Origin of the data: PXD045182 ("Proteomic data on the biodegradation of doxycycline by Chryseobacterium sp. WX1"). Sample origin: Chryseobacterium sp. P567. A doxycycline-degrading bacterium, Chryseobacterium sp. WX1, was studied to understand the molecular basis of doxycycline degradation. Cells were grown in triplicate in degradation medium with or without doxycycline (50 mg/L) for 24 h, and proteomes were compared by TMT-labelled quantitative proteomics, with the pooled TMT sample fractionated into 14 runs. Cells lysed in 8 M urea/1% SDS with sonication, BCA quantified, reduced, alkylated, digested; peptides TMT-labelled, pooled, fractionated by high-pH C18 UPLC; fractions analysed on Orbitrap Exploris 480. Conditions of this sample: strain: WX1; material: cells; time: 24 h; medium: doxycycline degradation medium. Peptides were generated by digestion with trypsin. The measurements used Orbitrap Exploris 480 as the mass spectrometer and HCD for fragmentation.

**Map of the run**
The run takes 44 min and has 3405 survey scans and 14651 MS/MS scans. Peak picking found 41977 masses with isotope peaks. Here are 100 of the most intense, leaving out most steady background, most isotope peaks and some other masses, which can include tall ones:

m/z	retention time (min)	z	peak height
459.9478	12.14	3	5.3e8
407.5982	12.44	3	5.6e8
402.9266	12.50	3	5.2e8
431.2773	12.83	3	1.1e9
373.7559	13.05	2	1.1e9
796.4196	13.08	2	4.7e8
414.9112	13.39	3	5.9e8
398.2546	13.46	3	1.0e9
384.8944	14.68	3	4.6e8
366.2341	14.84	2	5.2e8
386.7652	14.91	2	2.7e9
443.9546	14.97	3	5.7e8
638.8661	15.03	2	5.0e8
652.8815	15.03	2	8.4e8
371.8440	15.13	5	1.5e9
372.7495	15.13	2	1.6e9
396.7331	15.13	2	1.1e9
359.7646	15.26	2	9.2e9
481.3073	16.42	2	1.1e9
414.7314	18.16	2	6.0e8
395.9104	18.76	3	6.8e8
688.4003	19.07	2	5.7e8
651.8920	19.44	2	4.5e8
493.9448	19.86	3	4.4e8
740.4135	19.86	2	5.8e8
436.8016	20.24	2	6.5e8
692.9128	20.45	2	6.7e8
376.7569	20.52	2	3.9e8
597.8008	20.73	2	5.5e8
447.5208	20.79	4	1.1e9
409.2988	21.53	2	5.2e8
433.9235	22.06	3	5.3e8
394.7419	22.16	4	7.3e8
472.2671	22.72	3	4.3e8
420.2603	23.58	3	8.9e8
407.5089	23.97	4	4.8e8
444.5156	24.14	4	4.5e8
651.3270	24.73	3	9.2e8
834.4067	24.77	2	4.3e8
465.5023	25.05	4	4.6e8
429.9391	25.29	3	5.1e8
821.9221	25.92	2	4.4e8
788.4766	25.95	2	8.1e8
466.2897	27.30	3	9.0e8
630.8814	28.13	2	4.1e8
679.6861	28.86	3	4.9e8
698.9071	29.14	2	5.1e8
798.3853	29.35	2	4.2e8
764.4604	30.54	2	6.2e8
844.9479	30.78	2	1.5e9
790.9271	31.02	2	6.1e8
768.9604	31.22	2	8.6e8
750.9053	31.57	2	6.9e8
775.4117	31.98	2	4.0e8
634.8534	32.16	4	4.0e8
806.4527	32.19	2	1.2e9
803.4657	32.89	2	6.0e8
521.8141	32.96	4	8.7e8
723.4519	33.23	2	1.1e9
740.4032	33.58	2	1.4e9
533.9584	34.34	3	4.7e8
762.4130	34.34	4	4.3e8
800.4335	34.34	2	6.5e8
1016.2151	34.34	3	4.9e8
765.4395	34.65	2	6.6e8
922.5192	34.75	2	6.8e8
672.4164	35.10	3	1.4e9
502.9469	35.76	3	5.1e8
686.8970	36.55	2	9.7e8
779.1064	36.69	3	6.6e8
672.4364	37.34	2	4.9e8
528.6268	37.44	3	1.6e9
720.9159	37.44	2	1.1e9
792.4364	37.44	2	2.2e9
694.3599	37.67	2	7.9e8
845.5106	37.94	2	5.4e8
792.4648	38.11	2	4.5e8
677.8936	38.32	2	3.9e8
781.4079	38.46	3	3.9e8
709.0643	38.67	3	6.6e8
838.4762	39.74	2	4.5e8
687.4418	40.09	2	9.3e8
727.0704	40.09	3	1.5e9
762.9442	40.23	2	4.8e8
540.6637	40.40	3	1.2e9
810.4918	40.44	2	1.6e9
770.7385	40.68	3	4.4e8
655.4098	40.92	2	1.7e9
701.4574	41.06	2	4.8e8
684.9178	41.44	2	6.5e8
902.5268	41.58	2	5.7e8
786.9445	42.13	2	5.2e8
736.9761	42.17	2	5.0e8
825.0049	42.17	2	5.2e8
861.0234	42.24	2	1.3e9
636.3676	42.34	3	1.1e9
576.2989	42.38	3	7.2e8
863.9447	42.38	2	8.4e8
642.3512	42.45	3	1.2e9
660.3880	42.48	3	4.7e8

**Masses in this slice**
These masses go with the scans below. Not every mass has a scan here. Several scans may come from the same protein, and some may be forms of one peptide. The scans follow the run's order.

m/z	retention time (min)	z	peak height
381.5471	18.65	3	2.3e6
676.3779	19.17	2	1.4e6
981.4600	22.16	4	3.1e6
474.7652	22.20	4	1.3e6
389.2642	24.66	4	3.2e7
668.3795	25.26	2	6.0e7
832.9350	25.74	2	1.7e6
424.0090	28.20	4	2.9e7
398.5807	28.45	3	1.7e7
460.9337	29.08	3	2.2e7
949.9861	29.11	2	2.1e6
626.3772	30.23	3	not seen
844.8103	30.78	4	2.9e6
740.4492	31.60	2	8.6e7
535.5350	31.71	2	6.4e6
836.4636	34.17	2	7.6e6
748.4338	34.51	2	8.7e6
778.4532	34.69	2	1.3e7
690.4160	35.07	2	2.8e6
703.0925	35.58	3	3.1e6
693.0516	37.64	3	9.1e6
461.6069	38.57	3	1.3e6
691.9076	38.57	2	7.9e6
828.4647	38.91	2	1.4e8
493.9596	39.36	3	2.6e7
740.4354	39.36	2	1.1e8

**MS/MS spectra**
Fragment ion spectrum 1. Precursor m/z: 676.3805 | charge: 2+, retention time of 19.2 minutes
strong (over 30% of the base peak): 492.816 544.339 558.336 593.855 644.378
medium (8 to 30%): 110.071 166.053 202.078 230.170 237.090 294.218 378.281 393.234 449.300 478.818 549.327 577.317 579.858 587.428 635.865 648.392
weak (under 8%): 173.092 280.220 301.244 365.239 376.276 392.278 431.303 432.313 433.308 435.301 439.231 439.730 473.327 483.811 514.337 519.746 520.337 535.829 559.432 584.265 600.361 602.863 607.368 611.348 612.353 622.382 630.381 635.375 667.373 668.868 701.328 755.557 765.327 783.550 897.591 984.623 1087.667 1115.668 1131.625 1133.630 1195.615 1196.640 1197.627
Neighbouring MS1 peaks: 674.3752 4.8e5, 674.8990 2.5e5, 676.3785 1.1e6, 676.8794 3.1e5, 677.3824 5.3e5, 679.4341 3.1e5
Candidate sequences:
  [TMT6plex]-K[TMT6plex]PVNSMAM[Oxidation] (confidence 98%)
Source protein: S9 family peptidase (EU348_11230, A0A411DMX8, Chryseobacterium indologenes)
Fragment matches: 166.053 y_1, 237.090 y_2, 765.327 y_7, 587.428 b_1, 783.550 b_3, 897.591 b_4, 449.300 b_4(2+), 984.623 b_5, 492.816 b_5(2+), 1115.668 b_6, 558.336 b_6(2+), 593.855 b_7(2+), 173.092 y_2-CH4SO, 701.328 y_7-CH4SO, 483.811 b_5-H2O(2+), 549.327 b_6-H2O(2+), 559.432 a_1, 755.557 a_3, 1087.667 a_6, 644.378 precursor-CH4SO(2+), 667.373 precursor-H2O(2+), 230.170 intact tag

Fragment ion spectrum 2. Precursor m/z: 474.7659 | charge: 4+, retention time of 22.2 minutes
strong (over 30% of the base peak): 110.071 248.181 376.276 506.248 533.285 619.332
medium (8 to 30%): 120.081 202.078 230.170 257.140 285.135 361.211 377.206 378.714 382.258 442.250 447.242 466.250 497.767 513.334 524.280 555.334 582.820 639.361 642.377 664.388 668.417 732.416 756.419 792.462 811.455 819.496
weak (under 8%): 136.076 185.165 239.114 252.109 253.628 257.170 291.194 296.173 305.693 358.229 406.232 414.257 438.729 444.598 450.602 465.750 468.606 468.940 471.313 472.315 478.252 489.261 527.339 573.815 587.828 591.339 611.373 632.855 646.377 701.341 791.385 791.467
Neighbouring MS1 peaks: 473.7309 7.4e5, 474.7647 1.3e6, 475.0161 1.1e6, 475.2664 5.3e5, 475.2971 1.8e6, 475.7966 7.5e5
Candidate sequences:
  [TMT6plex]-M[Oxidation]ELLVATHNEHK[TMT6plex] (confidence 99%)
Source protein: dITP/XTP pyrophosphatase (rdgB, A0A411DTY2, Chryseobacterium indologenes)
Fragment matches: 376.276 y_1, 513.334 y_2, 257.170 y_2(2+), 642.377 y_3, 756.419 y_4, 378.714 y_4(2+), 447.242 y_5(2+), 497.767 y_6(2+), 533.285 y_7(2+), 582.820 y_8(2+), 639.361 y_9(2+), 377.206 b_1, 506.248 b_2, 619.332 b_3, 732.416 b_4, 438.729 y_5-NH3(2+), 524.280 y_7-H2O(2+), 573.815 y_8-H2O(2+), 442.250 b_2-CH4SO, 555.334 b_3-CH4SO, 668.417 b_4-CH4SO, 478.252 a_2, 591.339 a_3, 239.114 int. TH, 252.109 int. HN, 110.071 immonium H, 230.170 intact tag

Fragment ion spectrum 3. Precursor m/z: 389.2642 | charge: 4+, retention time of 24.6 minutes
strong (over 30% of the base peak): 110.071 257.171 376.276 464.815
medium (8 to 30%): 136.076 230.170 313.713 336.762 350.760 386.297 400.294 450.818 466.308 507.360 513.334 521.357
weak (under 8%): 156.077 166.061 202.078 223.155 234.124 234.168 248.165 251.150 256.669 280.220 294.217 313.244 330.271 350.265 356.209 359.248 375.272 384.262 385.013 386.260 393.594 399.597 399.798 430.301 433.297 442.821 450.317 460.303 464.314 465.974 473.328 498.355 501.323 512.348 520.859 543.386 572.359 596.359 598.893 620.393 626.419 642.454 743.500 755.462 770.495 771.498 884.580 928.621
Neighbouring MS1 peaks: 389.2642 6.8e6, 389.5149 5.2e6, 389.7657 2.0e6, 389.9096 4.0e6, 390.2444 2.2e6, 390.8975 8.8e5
Candidate sequences:
  [TMT6plex]-K[TMT6plex]IVELHK[TMT6plex] (confidence 99%)
Source protein: histidine kinase (EU348_17770, A0A411DRG4, Chryseobacterium indologenes)
Fragment matches: 376.276 y_1, 513.334 y_2, 257.171 y_2(2+), 626.419 y_3, 313.713 y_3(2+), 755.462 y_4, 294.217 b_1(2+), 350.760 b_2(2+), 400.294 b_3(2+), 928.621 b_4, 464.815 b_4(2+), 521.357 b_5(2+), 393.594 b_6(3+), 359.248 y_1-NH3, 512.348 b_5-H2O(2+), 223.155 int. LH-CO, 251.150 int. LH, 110.071 immonium H, 230.170 intact tag

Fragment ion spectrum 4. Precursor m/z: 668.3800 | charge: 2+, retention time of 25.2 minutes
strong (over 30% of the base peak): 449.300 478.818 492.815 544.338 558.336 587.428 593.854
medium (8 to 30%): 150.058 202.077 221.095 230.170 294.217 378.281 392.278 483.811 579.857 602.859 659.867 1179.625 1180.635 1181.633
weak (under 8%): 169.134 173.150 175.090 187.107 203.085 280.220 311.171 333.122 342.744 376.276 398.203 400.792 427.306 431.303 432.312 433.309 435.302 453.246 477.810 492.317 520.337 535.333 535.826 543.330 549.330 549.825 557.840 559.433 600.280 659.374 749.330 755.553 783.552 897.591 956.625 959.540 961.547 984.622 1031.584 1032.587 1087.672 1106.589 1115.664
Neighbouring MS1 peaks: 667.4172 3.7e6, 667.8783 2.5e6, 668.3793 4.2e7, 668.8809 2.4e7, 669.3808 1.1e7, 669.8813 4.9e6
Against scan 1, this peptide measures about 16.00 Da lighter. Recurring here: scan 1's b_3, b_4, b_4(2+), b_5, b_5(2+), b_6, b_6(2+) and b_7(2+). Moved by the same mass: that scan's y_2 to 221.095, y_7 to 749.330.
Candidate sequences:
  [TMT6plex]-K[TMT6plex]PVNSMAM (confidence 98%)
Source protein: S9 family peptidase (EU348_11230, A0A411DMX8, Chryseobacterium indologenes)
Fragment matches: 150.058 y_1, 221.095 y_2, 749.330 y_7, 587.428 b_1, 783.552 b_3, 897.591 b_4, 449.300 b_4(2+), 984.622 b_5, 492.815 b_5(2+), 1115.664 b_6, 558.336 b_6(2+), 593.854 b_7(2+), 203.085 y_2-H2O, 483.811 b_5-H2O(2+), 549.330 b_6-H2O(2+), 549.825 b_6-NH3(2+), 559.433 a_1, 755.553 a_3, 956.625 a_5, 1087.672 a_6, 659.374 precursor-H2O(2+), 659.867 precursor-NH3(2+), 311.171 int. PVN, 333.122 int. NSM, 398.203 int. PVNS, 600.280 int. PVNSMA, 230.170 intact tag

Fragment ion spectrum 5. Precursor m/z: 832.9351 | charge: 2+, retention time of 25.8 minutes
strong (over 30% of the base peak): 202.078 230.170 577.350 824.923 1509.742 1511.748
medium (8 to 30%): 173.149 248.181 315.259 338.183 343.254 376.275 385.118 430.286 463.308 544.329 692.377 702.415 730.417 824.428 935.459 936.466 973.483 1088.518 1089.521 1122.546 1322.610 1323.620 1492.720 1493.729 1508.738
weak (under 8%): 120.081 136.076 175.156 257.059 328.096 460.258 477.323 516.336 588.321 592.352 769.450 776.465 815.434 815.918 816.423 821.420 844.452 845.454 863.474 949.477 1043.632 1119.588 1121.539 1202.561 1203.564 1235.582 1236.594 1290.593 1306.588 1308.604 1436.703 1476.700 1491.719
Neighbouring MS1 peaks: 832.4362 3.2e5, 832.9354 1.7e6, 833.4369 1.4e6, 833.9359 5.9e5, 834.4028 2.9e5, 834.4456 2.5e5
Candidate sequences:
  [TMT6plex]-ISNWNEDNSK[TMT6plex] (confidence 99%)
Source protein: S9 family peptidase (EU348_11230, A0A411DMX8, Chryseobacterium indologenes)
Fragment matches: 376.275 y_1, 463.308 y_2, 577.350 y_3, 692.377 y_4, 821.420 y_5, 935.459 y_6, 1121.539 y_7, 1235.582 y_8, 1322.610 y_9, 343.254 b_1, 430.286 b_2, 544.329 b_3, 844.452 b_5, 973.483 b_6, 1088.518 b_7, 1202.561 b_8, 315.259 a_1, 516.336 a_3, 824.428 precursor-NH3(2+), 230.170 intact tag, 936.466 y_6+i

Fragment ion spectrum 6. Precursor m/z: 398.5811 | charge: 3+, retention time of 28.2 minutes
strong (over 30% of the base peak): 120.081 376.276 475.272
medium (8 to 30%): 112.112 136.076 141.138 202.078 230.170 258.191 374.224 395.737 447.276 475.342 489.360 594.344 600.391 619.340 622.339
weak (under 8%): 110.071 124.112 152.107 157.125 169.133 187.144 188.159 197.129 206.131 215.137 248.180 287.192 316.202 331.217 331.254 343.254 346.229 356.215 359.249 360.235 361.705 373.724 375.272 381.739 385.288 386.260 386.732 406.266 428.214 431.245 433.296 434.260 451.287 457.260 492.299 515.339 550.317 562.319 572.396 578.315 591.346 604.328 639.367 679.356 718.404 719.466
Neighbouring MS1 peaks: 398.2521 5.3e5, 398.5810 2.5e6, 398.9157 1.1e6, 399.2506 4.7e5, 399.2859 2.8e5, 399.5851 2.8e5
Candidate sequences:
  [TMT6plex]-GSTFT[Dehydrated]IK[TMT6plex] (confidence 90%)
Source protein: histidine kinase (EU348_17770, A0A411DRG4, Chryseobacterium indologenes)
Fragment matches: 376.276 y_1, 489.360 y_2, 572.396 y_3, 719.466 y_4, 360.235 y_4(2+), 287.192 b_1, 374.224 b_2, 475.272 b_3, 622.339 b_4, 359.249 y_1-NH3, 356.215 b_2-H2O, 457.260 b_3-H2O, 604.328 b_4-H2O, 346.229 a_2, 447.276 a_3, 594.344 a_4, 169.133 int. T[Dehydrated]I-CO, 197.129 int. T[Dehydrated]I, 120.081 immonium F, 230.170 intact tag

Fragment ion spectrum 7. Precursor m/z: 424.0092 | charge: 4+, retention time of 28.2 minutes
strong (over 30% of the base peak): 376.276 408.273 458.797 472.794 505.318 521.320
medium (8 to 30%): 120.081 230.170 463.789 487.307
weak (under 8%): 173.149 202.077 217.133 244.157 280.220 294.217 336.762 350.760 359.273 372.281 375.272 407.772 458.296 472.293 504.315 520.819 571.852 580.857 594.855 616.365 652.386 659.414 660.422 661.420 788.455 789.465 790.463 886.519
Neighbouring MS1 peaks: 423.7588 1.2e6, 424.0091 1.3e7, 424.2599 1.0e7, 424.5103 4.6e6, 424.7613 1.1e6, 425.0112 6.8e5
Candidate sequences:
  [TMT6plex]-K[TMT6plex]IDEPFEK[TMT6plex] (confidence 99%)
Source protein: S9 family peptidase (EU348_11230, A0A411DMX8, Chryseobacterium indologenes)
Fragment matches: 376.276 y_1, 505.318 y_2, 652.386 y_3, 294.217 b_1(2+), 350.760 b_2(2+), 408.273 b_3(2+), 472.794 b_4(2+), 521.320 b_5(2+), 594.855 b_6(2+), 487.307 y_2-H2O, 244.157 y_2-H2O(2+), 463.789 b_4-H2O(2+), 120.081 immonium F, 230.170 intact tag

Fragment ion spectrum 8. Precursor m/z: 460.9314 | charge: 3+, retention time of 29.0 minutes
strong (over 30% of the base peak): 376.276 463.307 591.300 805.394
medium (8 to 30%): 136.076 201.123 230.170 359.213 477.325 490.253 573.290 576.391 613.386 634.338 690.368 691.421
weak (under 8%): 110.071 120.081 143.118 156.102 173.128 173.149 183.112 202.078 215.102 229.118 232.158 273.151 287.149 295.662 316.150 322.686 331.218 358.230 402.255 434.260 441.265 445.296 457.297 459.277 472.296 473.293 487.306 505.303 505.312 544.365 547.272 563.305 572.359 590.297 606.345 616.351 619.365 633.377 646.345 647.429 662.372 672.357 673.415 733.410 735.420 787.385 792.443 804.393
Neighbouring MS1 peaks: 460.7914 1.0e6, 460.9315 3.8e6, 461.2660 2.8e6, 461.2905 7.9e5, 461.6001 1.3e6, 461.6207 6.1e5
Candidate sequences:
  [TMT6plex]-EMTVDISK[TMT6plex] (confidence 99%)
Source protein: S9 family peptidase (EU348_11230, A0A411DMX8, Chryseobacterium indologenes)
Fragment matches: 376.276 y_1, 463.307 y_2, 232.158 y_2(2+), 576.391 y_3, 691.421 y_4, 359.213 b_1, 490.253 b_2, 591.300 b_3, 690.368 b_4, 805.394 b_5, 445.296 y_2-H2O, 573.290 b_3-H2O, 672.357 b_4-H2O, 787.385 b_5-H2O, 331.218 a_1, 563.305 a_3, 662.372 a_4, 173.128 int. TV-CO, 183.112 int. TV-H2O, 201.123 int. TV, 215.102 int. VD, 229.118 int. DI, 316.150 int. TVD, 230.170 intact tag
Another precursor seems to contribute: [TMT6plex]-QTIYGITK[TMT6plex] [z=3] - 459.277 b_2, 477.325 y_2, 572.359 b_3, 647.429 y_4, 735.420 b_4, 792.443 b_5

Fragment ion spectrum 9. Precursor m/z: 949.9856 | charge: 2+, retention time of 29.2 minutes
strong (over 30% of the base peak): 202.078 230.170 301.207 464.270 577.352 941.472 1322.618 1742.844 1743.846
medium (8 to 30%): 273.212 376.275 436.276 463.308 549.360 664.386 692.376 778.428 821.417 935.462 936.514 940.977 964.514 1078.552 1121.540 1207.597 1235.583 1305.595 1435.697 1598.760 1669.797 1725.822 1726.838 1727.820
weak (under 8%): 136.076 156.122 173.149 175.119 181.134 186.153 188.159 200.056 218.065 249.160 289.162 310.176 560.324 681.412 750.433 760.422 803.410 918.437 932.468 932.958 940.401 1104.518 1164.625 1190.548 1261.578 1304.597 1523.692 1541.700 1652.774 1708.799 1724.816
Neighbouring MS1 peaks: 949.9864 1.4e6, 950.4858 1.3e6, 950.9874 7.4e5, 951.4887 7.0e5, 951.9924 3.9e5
Against scan 5, the neutral mass is about 234.10 Da heavier. Shared peaks include that scan's y_1, y_2, y_4, y_5, y_6, y_7 and y_8. Shifted by that mass: that scan's b_1 to 577.352 (b_3 here), b_2 to 664.386 (b_4 here), b_3 to 778.428 (b_5 here), b_5 to 1078.552 (b_7 here), b_6 to 1207.597 (b_8 here).
Candidate sequences:
  [TMT6plex]-AYISNWNEDNSK[TMT6plex] (confidence 99%)
Source protein: S9 family peptidase (EU348_11230, A0A411DMX8, Chryseobacterium indologenes)
Fragment matches: 376.275 y_1, 463.308 y_2, 692.376 y_4, 821.417 y_5, 935.462 y_6, 1121.540 y_7, 1235.583 y_8, 1435.697 y_10, 1598.760 y_11, 301.207 b_1, 464.270 b_2, 577.352 b_3, 664.386 b_4, 778.428 b_5, 964.514 b_6, 1078.552 b_7, 1207.597 b_8, 1322.618 b_9, 1523.692 b_11, 560.324 y_3-NH3, 803.410 y_5-H2O, 918.437 y_6-NH3, 1104.518 y_7-NH3, 760.422 b_5-H2O, 1304.597 b_9-H2O, 1305.595 b_9-NH3, 273.212 a_1, 436.276 a_2, 549.360 a_3, 750.433 a_5, 936.514 a_6, 940.977 precursor-H2O(2+), 941.472 precursor-NH3(2+), 136.076 immonium Y, 230.170 intact tag

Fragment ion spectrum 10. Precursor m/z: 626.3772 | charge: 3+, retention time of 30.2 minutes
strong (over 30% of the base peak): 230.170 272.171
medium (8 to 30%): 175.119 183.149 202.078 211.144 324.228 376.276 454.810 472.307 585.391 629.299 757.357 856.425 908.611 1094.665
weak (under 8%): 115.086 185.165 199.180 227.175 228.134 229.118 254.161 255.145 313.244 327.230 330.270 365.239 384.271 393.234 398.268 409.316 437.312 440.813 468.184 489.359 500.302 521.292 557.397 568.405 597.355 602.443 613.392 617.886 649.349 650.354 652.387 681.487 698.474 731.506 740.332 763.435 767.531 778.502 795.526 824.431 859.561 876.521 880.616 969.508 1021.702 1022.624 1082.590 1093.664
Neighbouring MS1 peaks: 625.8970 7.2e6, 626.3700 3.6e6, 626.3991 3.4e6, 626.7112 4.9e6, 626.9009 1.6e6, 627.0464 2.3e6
Candidate sequences:
  INK[TMT6plex]PLLIVQGANDPR (confidence 99%)
Source protein: S9 family peptidase (EU348_11230, A0A411DMX8, Chryseobacterium indologenes)
Fragment matches: 175.119 y_1, 272.171 y_2, 629.299 y_6, 757.357 y_7, 856.425 y_8, 969.508 y_9, 1082.590 y_10, 228.134 b_2, 585.391 b_3, 795.526 b_5, 398.268 b_5(2+), 908.611 b_6, 454.810 b_6(2+), 1021.702 b_7, 254.161 y_2-H2O, 255.145 y_2-NH3, 740.332 y_7-NH3, 778.502 b_5-NH3, 557.397 a_3, 767.531 a_5, 880.616 a_6, 183.149 int. PL-CO, 199.180 int. LL-CO, 211.144 int. PL, 227.175 int. LL, 324.228 int. PLL, 437.312 int. PLLI, 472.307 int. NK[TMT6plex], 568.405 int. K[TMT6plex]PL, 681.487 int. K[TMT6plex]PLL, 230.170 intact tag

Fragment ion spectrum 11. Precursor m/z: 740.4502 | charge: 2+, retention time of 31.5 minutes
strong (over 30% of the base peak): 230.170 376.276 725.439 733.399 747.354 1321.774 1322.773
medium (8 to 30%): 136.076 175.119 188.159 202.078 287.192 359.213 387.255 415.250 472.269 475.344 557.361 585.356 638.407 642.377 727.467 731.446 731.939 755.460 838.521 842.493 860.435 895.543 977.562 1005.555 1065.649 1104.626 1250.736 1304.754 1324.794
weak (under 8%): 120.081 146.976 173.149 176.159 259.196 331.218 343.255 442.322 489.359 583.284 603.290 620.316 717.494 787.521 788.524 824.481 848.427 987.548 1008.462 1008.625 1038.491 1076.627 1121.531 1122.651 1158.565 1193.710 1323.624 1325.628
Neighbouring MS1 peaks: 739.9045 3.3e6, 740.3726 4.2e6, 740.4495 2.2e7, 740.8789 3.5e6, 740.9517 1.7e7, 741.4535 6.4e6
Candidate sequences:
  [TMT6plex]-GQGLGLSYVK[TMT6plex] (confidence 99%)
Source protein: histidine kinase (EU348_17770, A0A411DRG4, Chryseobacterium indologenes)
Fragment matches: 376.276 y_1, 475.344 y_2, 638.407 y_3, 725.439 y_4, 838.521 y_5, 895.543 y_6, 1008.625 y_7, 1065.649 y_8, 1193.710 y_9, 287.192 b_1, 415.250 b_2, 472.269 b_3, 585.356 b_4, 642.377 b_5, 755.460 b_6, 842.493 b_7, 1005.555 b_8, 1104.626 b_9, 824.481 b_7-H2O, 987.548 b_8-H2O, 259.196 a_1, 387.255 a_2, 557.361 a_4, 727.467 a_6, 977.562 a_8, 1076.627 a_9, 731.446 precursor-H2O(2+), 731.939 precursor-NH3(2+), 136.076 immonium Y, 230.170 intact tag
Another precursor seems to contribute: [TMT6plex]-ELC[Carbamidomethyl]DLPSNFR [z=2] - 175.119 y_1, 620.316 y_5, 733.399 y_6, 747.354 b_4, 848.427 y_7, 860.435 b_5, 1008.462 y_8, 1158.565 b_8

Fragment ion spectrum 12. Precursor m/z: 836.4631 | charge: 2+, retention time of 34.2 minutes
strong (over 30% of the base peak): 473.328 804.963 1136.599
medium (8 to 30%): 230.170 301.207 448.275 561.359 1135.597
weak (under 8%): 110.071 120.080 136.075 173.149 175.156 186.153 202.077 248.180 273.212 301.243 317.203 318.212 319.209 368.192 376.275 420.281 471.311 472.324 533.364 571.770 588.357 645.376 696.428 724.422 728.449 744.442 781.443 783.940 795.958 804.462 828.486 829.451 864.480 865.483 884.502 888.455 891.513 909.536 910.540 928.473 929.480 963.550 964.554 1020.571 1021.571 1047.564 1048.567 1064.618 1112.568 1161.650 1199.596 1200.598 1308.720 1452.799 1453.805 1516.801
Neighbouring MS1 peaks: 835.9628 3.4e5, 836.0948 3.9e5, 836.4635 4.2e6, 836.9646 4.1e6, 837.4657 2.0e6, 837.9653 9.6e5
Candidate sequences:
  [TMT6plex]-AFLYGM[Oxidation]VGDPK[TMT6plex] (confidence 99%)
Source protein: S9 family peptidase (EU348_11230, A0A411DMX8, Chryseobacterium indologenes)
Fragment matches: 376.275 y_1, 473.328 y_2, 588.357 y_3, 645.376 y_4, 744.442 y_5, 301.207 b_1, 448.275 b_2, 561.359 b_3, 724.422 b_4, 781.443 b_5, 928.473 b_6, 1199.596 b_9, 884.502 y_7-CH4SO, 1047.564 y_8-CH4SO, 864.480 b_6-CH4SO, 963.550 b_7-CH4SO, 1020.571 b_8-CH4SO, 1135.597 b_9-CH4SO, 273.212 a_1, 420.281 a_2, 533.364 a_3, 696.428 a_4, 804.462 precursor-CH4SO(2+), 120.080 immonium F, 136.075 immonium Y, 230.170 intact tag, 1021.571 b_8-CH4SO+i

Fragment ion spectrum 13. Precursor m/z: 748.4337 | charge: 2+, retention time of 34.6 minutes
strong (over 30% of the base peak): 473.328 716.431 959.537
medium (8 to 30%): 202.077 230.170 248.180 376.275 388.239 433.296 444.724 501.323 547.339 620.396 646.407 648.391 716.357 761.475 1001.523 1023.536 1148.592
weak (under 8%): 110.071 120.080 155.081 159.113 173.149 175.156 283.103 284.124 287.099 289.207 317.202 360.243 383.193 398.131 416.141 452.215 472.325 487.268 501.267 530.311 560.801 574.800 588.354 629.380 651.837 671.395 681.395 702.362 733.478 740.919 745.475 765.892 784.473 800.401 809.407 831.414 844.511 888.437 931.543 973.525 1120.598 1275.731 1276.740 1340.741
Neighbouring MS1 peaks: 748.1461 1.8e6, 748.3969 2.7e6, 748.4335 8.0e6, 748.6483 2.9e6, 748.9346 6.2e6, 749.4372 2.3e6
Candidate sequences:
  [TMT6plex]-SALFLM[Oxidation]DPK[TMT6plex] (confidence 99%)
Source protein: S9 family peptidase (EU348_11230, A0A411DMX8, Chryseobacterium indologenes)
Fragment matches: 376.275 y_1, 473.328 y_2, 588.354 y_3, 317.202 b_1, 388.239 b_2, 501.323 b_3, 648.391 b_4, 761.475 b_5, 1023.536 b_7, 1120.598 b_8, 671.395 y_4-CH4SO, 784.473 y_5-CH4SO, 931.543 y_6-CH4SO, 844.511 b_6-CH4SO, 959.537 b_7-CH4SO, 289.207 a_1, 360.243 a_2, 620.396 a_4, 733.478 a_5, 716.431 precursor-CH4SO(2+), 120.080 immonium F, 230.170 intact tag

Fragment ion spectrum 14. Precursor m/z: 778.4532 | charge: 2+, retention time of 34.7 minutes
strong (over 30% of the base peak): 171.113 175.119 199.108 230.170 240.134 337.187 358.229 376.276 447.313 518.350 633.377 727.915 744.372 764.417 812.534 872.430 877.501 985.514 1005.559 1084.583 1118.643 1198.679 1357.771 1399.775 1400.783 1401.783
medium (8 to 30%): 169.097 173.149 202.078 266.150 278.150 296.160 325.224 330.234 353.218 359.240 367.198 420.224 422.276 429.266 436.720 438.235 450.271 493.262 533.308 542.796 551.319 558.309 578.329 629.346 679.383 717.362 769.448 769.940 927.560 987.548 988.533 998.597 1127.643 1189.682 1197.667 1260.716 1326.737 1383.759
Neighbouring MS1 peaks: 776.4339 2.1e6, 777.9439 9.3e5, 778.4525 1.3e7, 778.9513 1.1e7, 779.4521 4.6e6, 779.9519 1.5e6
Candidate sequences:
  [TMT6plex]-QAEADQIVIALR (confidence 99%)
Source protein: S9 family peptidase (EU348_11230, A0A411DMX8, Chryseobacterium indologenes)
Fragment matches: 175.119 y_1, 359.240 y_3, 812.534 y_7, 927.560 y_8, 998.597 y_9, 1127.643 y_10, 1198.679 y_11, 358.229 b_1, 429.266 b_2, 558.309 b_3, 629.346 b_4, 744.372 b_5, 872.430 b_6, 985.514 b_7, 1084.583 b_8, 1197.667 b_9, 330.234 a_1, 769.448 precursor-H2O(2+), 769.940 precursor-NH3(2+), 230.170 intact tag

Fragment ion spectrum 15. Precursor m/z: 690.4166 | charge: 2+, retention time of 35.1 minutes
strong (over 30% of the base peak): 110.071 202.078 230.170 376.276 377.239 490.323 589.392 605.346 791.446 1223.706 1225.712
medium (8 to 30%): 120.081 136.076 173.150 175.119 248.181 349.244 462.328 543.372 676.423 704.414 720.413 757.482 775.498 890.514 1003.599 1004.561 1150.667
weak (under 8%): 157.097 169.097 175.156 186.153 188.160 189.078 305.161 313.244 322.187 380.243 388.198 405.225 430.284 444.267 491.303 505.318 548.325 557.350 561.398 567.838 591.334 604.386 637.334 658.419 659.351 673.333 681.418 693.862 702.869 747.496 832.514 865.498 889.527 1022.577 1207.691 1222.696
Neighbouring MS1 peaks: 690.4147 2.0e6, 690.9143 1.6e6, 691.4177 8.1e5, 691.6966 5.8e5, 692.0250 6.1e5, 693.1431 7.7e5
Candidate sequences:
  [TMT6plex]-FLVSVGGDK[TMT6plex] (confidence 99%)
Source protein: S9 family peptidase (EU348_11230, A0A411DMX8, Chryseobacterium indologenes)
Fragment matches: 376.276 y_1, 491.303 y_2, 548.325 y_3, 605.346 y_4, 704.414 y_5, 791.446 y_6, 890.514 y_7, 1003.599 y_8, 377.239 b_1, 490.323 b_2, 589.392 b_3, 676.423 b_4, 775.498 b_5, 832.514 b_6, 889.527 b_7, 1004.561 b_8, 658.419 b_4-H2O, 757.482 b_5-H2O, 349.244 a_1, 462.328 a_2, 561.398 a_3, 747.496 a_5, 681.418 precursor-H2O(2+), 157.097 int. VG, 120.081 immonium F, 230.170 intact tag

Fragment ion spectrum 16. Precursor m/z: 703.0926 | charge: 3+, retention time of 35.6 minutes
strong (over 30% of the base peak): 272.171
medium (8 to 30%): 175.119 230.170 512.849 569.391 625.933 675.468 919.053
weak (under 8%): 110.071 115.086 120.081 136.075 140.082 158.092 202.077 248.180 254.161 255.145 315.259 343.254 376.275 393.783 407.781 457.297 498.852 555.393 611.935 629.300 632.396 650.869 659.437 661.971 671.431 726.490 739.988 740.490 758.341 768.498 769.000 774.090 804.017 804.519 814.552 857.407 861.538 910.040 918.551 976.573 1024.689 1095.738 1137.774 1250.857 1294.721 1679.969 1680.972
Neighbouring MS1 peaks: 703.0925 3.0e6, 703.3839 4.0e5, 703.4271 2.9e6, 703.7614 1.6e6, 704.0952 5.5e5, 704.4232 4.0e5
Relative to scan 10, the neutral mass is about 230.15 Da heavier. The peaks in common include scan 10's y_1, y_2 and y_6.
Candidate sequences:
  [TMT6plex]-INK[TMT6plex]PLLIVQ[Deamidated]GANDPR (confidence 99%)
Source protein: S9 family peptidase (EU348_11230, A0A411DMX8, Chryseobacterium indologenes)
Fragment matches: 175.119 y_1, 272.171 y_2, 629.300 y_6, 758.341 y_7, 857.407 y_8, 343.254 b_1, 457.297 b_2, 814.552 b_3, 407.781 b_3(2+), 1024.689 b_5, 512.849 b_5(2+), 1137.774 b_6, 569.391 b_6(2+), 1250.857 b_7, 625.933 b_7(2+), 675.468 b_8(2+), 739.988 b_9(2+), 768.498 b_10(2+), 804.017 b_11(2+), 918.551 b_13(2+), 158.092 y_1-NH3, 254.161 y_2-H2O, 255.145 y_2-NH3, 910.040 b_13-NH3(2+), 315.259 a_1, 230.170 intact tag, 740.490 b_9(2+)+i, 769.000 b_10(2+)+i, 804.519 b_11(2+)+i, 919.053 b_13(2+)+i

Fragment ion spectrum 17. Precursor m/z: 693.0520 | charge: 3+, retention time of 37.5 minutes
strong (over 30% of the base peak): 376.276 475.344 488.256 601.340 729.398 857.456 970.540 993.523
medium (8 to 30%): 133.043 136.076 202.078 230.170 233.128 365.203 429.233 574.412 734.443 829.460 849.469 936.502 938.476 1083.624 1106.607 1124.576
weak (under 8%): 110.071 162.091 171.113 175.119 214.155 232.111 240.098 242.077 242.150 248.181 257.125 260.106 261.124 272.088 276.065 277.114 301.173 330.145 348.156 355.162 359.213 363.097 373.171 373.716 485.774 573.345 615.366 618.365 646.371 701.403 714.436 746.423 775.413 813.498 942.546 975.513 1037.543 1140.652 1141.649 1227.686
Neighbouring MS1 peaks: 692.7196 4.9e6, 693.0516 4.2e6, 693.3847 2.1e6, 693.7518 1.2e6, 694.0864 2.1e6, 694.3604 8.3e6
Candidate sequences:
  [TMT6plex]-EEIQQILGSDC[Carbamidomethyl]VVK[TMT6plex] at M+1 (confidence 99%)
Source protein: dITP/XTP pyrophosphatase (rdgB, A0A411DTY2, Chryseobacterium indologenes)
Fragment matches: 376.276 y_1, 475.344 y_2, 574.412 y_3, 734.443 y_4, 849.469 y_5, 936.502 y_6, 993.523 y_7, 1106.607 y_8, 359.213 b_1, 488.256 b_2, 601.340 b_3, 729.398 b_4, 857.456 b_5, 970.540 b_6, 1083.624 b_7, 1140.652 b_8, 1227.686 b_9, 975.513 y_7-H2O, 573.345 a_3, 701.403 a_4, 829.460 a_5, 942.546 a_6, 171.113 int. LG, 214.155 int. IQ-CO, 232.111 int. C[Carbamidomethyl]V-CO, 242.150 int. IQ, 257.125 int. QQ, 260.106 int. C[Carbamidomethyl]V, 276.065 int. DC[Carbamidomethyl], 363.097 int. SDC[Carbamidomethyl], 373.171 int. LGSD, 133.043 immonium C(cam), 230.170 intact tag, 1141.649 b_8+i

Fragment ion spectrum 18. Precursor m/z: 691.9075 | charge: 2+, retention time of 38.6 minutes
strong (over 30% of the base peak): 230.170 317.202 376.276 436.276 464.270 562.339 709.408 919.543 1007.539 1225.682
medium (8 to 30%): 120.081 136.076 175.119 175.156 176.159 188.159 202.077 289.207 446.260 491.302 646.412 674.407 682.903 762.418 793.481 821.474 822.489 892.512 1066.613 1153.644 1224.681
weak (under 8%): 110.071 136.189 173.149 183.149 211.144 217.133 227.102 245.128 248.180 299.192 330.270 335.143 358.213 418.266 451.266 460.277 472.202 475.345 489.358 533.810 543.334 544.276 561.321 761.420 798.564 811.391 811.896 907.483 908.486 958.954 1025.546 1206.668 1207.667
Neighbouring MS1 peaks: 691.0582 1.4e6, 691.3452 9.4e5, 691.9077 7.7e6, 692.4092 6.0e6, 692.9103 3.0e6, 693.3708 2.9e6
Candidate sequences:
  [TMT6plex]-SFPLFADK[TMT6plex] (confidence 99%)
Source protein: histidine kinase (EU348_17770, A0A411DRG4, Chryseobacterium indologenes)
Fragment matches: 376.276 y_1, 491.302 y_2, 562.339 y_3, 709.408 y_4, 822.489 y_5, 919.543 y_6, 460.277 y_6(2+), 1066.613 y_7, 533.810 y_7(2+), 317.202 b_1, 464.270 b_2, 561.321 b_3, 674.407 b_4, 821.474 b_5, 892.512 b_6, 1007.539 b_7, 451.266 y_6-H2O(2+), 446.260 b_2-H2O, 289.207 a_1, 436.276 a_2, 646.412 a_4, 793.481 a_5, 682.903 precursor-H2O(2+), 183.149 int. PL-CO, 211.144 int. PL, 217.133 int. FP-CO, 245.128 int. FP, 358.213 int. FPL, 544.276 int. PLFAD, 120.081 immonium F, 230.170 intact tag

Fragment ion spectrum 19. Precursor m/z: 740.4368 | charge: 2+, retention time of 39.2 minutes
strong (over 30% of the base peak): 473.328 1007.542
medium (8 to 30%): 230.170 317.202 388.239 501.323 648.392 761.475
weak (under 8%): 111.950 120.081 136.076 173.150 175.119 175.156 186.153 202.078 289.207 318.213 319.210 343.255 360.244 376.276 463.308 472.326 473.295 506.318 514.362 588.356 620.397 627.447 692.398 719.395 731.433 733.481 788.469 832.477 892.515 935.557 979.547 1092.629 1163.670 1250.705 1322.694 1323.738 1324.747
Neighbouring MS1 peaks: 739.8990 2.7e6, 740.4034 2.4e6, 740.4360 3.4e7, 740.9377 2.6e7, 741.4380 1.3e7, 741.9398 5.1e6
Against scan 13, the neutral mass is about 15.99 Da lighter. The peaks in common include that scan's b_1, b_2, b_3, b_4, b_5, y_1, y_2 and y_3. Shifted by that mass: that scan's b_7 to 1007.542.
Candidate sequences:
  [TMT6plex]-SALFLMDPK[TMT6plex] (confidence 99%)
Source protein: S9 family peptidase (EU348_11230, A0A411DMX8, Chryseobacterium indologenes)
Fragment matches: 376.276 y_1, 473.328 y_2, 588.356 y_3, 719.395 y_4, 832.477 y_5, 979.547 y_6, 1092.629 y_7, 1163.670 y_8, 317.202 b_1, 388.239 b_2, 501.323 b_3, 648.392 b_4, 761.475 b_5, 892.515 b_6, 1007.542 b_7, 289.207 a_1, 360.244 a_2, 620.397 a_4, 733.481 a_5, 731.433 precursor-H2O(2+), 120.081 immonium F, 230.170 intact tag

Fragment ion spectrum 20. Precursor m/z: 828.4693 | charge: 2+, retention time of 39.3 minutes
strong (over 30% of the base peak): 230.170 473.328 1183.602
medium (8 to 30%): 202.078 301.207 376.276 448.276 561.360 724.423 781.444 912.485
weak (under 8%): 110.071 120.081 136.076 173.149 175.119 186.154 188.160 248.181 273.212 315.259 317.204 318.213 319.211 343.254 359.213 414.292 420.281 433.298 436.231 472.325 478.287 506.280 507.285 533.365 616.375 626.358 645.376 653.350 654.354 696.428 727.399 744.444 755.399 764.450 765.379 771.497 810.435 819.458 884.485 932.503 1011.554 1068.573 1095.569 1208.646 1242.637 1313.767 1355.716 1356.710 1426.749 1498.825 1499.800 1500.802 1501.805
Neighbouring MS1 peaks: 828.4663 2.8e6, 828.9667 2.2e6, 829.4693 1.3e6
Against scan 12, the neutral mass is about 15.99 Da lighter. Shared peaks include that scan's b_2, b_3, b_4, b_5, y_1, y_2, y_4 and y_5. Moved by the same mass: scan 12's b_6 to 912.485, b_9 to 1183.602.
Candidate sequences:
  [TMT6plex]-AFLYGMVGDPK[TMT6plex] (confidence 90%)
Source protein: S9 family peptidase (EU348_11230, A0A411DMX8, Chryseobacterium indologenes)
Fragment matches: 376.276 y_1, 473.328 y_2, 645.376 y_4, 744.444 y_5, 932.503 y_7, 1095.569 y_8, 1208.646 y_9, 1355.716 y_10, 301.207 b_1, 448.276 b_2, 561.360 b_3, 724.423 b_4, 781.444 b_5, 912.485 b_6, 1011.554 b_7, 1068.573 b_8, 1183.602 b_9, 273.212 a_1, 420.281 a_2, 533.365 a_3, 696.428 a_4, 884.485 a_6, 819.458 precursor-H2O(2+), 120.081 immonium F, 136.076 immonium Y, 230.170 intact tag, 1356.710 y_10+i

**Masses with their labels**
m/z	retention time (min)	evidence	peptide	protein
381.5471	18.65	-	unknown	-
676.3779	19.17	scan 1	[TMT6plex]-K[TMT6plex]PVNSMAM[Oxidation]	S9 family peptidase (A0A411DMX8)
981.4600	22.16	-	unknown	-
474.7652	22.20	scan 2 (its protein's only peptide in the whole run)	[TMT6plex]-M[Oxidation]ELLVATHNEHK[TMT6plex]	rdgB (rests on one peptide)
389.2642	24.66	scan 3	[TMT6plex]-K[TMT6plex]IVELHK[TMT6plex]	histidine kinase (A0A411DRG4)
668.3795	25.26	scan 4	[TMT6plex]-K[TMT6plex]PVNSMAM	S9 family peptidase (A0A411DMX8)
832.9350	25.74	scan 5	[TMT6plex]-ISNWNEDNSK[TMT6plex]	S9 family peptidase (A0A411DMX8)
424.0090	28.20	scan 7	[TMT6plex]-K[TMT6plex]IDEPFEK[TMT6plex]	S9 family peptidase (A0A411DMX8)
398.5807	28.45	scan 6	[TMT6plex]-GSTFT[Dehydrated]IK[TMT6plex]	histidine kinase (A0A411DRG4)
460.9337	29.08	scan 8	[TMT6plex]-EMTVDISK[TMT6plex]	S9 family peptidase (A0A411DMX8)
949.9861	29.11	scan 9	[TMT6plex]-AYISNWNEDNSK[TMT6plex]	S9 family peptidase (A0A411DMX8)
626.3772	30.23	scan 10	INK[TMT6plex]PLLIVQGANDPR	S9 family peptidase (A0A411DMX8)
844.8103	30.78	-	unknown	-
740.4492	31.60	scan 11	[TMT6plex]-GQGLGLSYVK[TMT6plex]	histidine kinase (A0A411DRG4)
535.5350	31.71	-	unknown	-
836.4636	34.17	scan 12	[TMT6plex]-AFLYGM[Oxidation]VGDPK[TMT6plex]	S9 family peptidase (A0A411DMX8)
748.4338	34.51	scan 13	[TMT6plex]-SALFLM[Oxidation]DPK[TMT6plex]	S9 family peptidase (A0A411DMX8)
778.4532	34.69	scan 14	[TMT6plex]-QAEADQIVIALR	S9 family peptidase (A0A411DMX8)
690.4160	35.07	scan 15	[TMT6plex]-FLVSVGGDK[TMT6plex]	S9 family peptidase (A0A411DMX8)
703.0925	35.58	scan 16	[TMT6plex]-INK[TMT6plex]PLLIVQ[Deamidated]GANDPR	S9 family peptidase (A0A411DMX8)
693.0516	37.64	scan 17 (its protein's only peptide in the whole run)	[TMT6plex]-EEIQQILGSDC[Carbamidomethyl]VVK[TMT6plex] at M+1	rdgB (rests on one peptide)
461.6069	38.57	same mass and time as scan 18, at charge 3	[TMT6plex]-SFPLFADK[TMT6plex]	histidine kinase (A0A411DRG4)
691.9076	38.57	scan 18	[TMT6plex]-SFPLFADK[TMT6plex]	histidine kinase (A0A411DRG4)
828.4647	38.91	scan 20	[TMT6plex]-AFLYGMVGDPK[TMT6plex]	S9 family peptidase (A0A411DMX8)
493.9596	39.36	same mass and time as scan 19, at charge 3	[TMT6plex]-SALFLMDPK[TMT6plex]	S9 family peptidase (A0A411DMX8)
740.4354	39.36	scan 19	[TMT6plex]-SALFLMDPK[TMT6plex]	S9 family peptidase (A0A411DMX8)

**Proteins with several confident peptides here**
- Scans 1, 4, 5, 7, 8, 9, 10, 12, 13, 14, 15, 16, 19 and 20: 10 peptides of S9 family peptidase (EU348_11230, A0A411DMX8, Chryseobacterium indologenes). These scans cover residues 64-71, 227-238, 251-259, 335-343, 539-549, 569-583, 586-597, 617-624 and 654-661 of its 677 residues.
- Scans 2 and 17: 2 peptides of dITP/XTP pyrophosphatase (rdgB, A0A411DTY2, Chryseobacterium indologenes). These scans cover residues 3-14 and 16-29 of its 193 residues.
- Scans 3, 6, 11 and 18: 4 peptides of histidine kinase (EU348_17770, A0A411DRG4, Chryseobacterium indologenes). These scans cover residues 226-233, 476-492 and 504-510 of its 514 residues.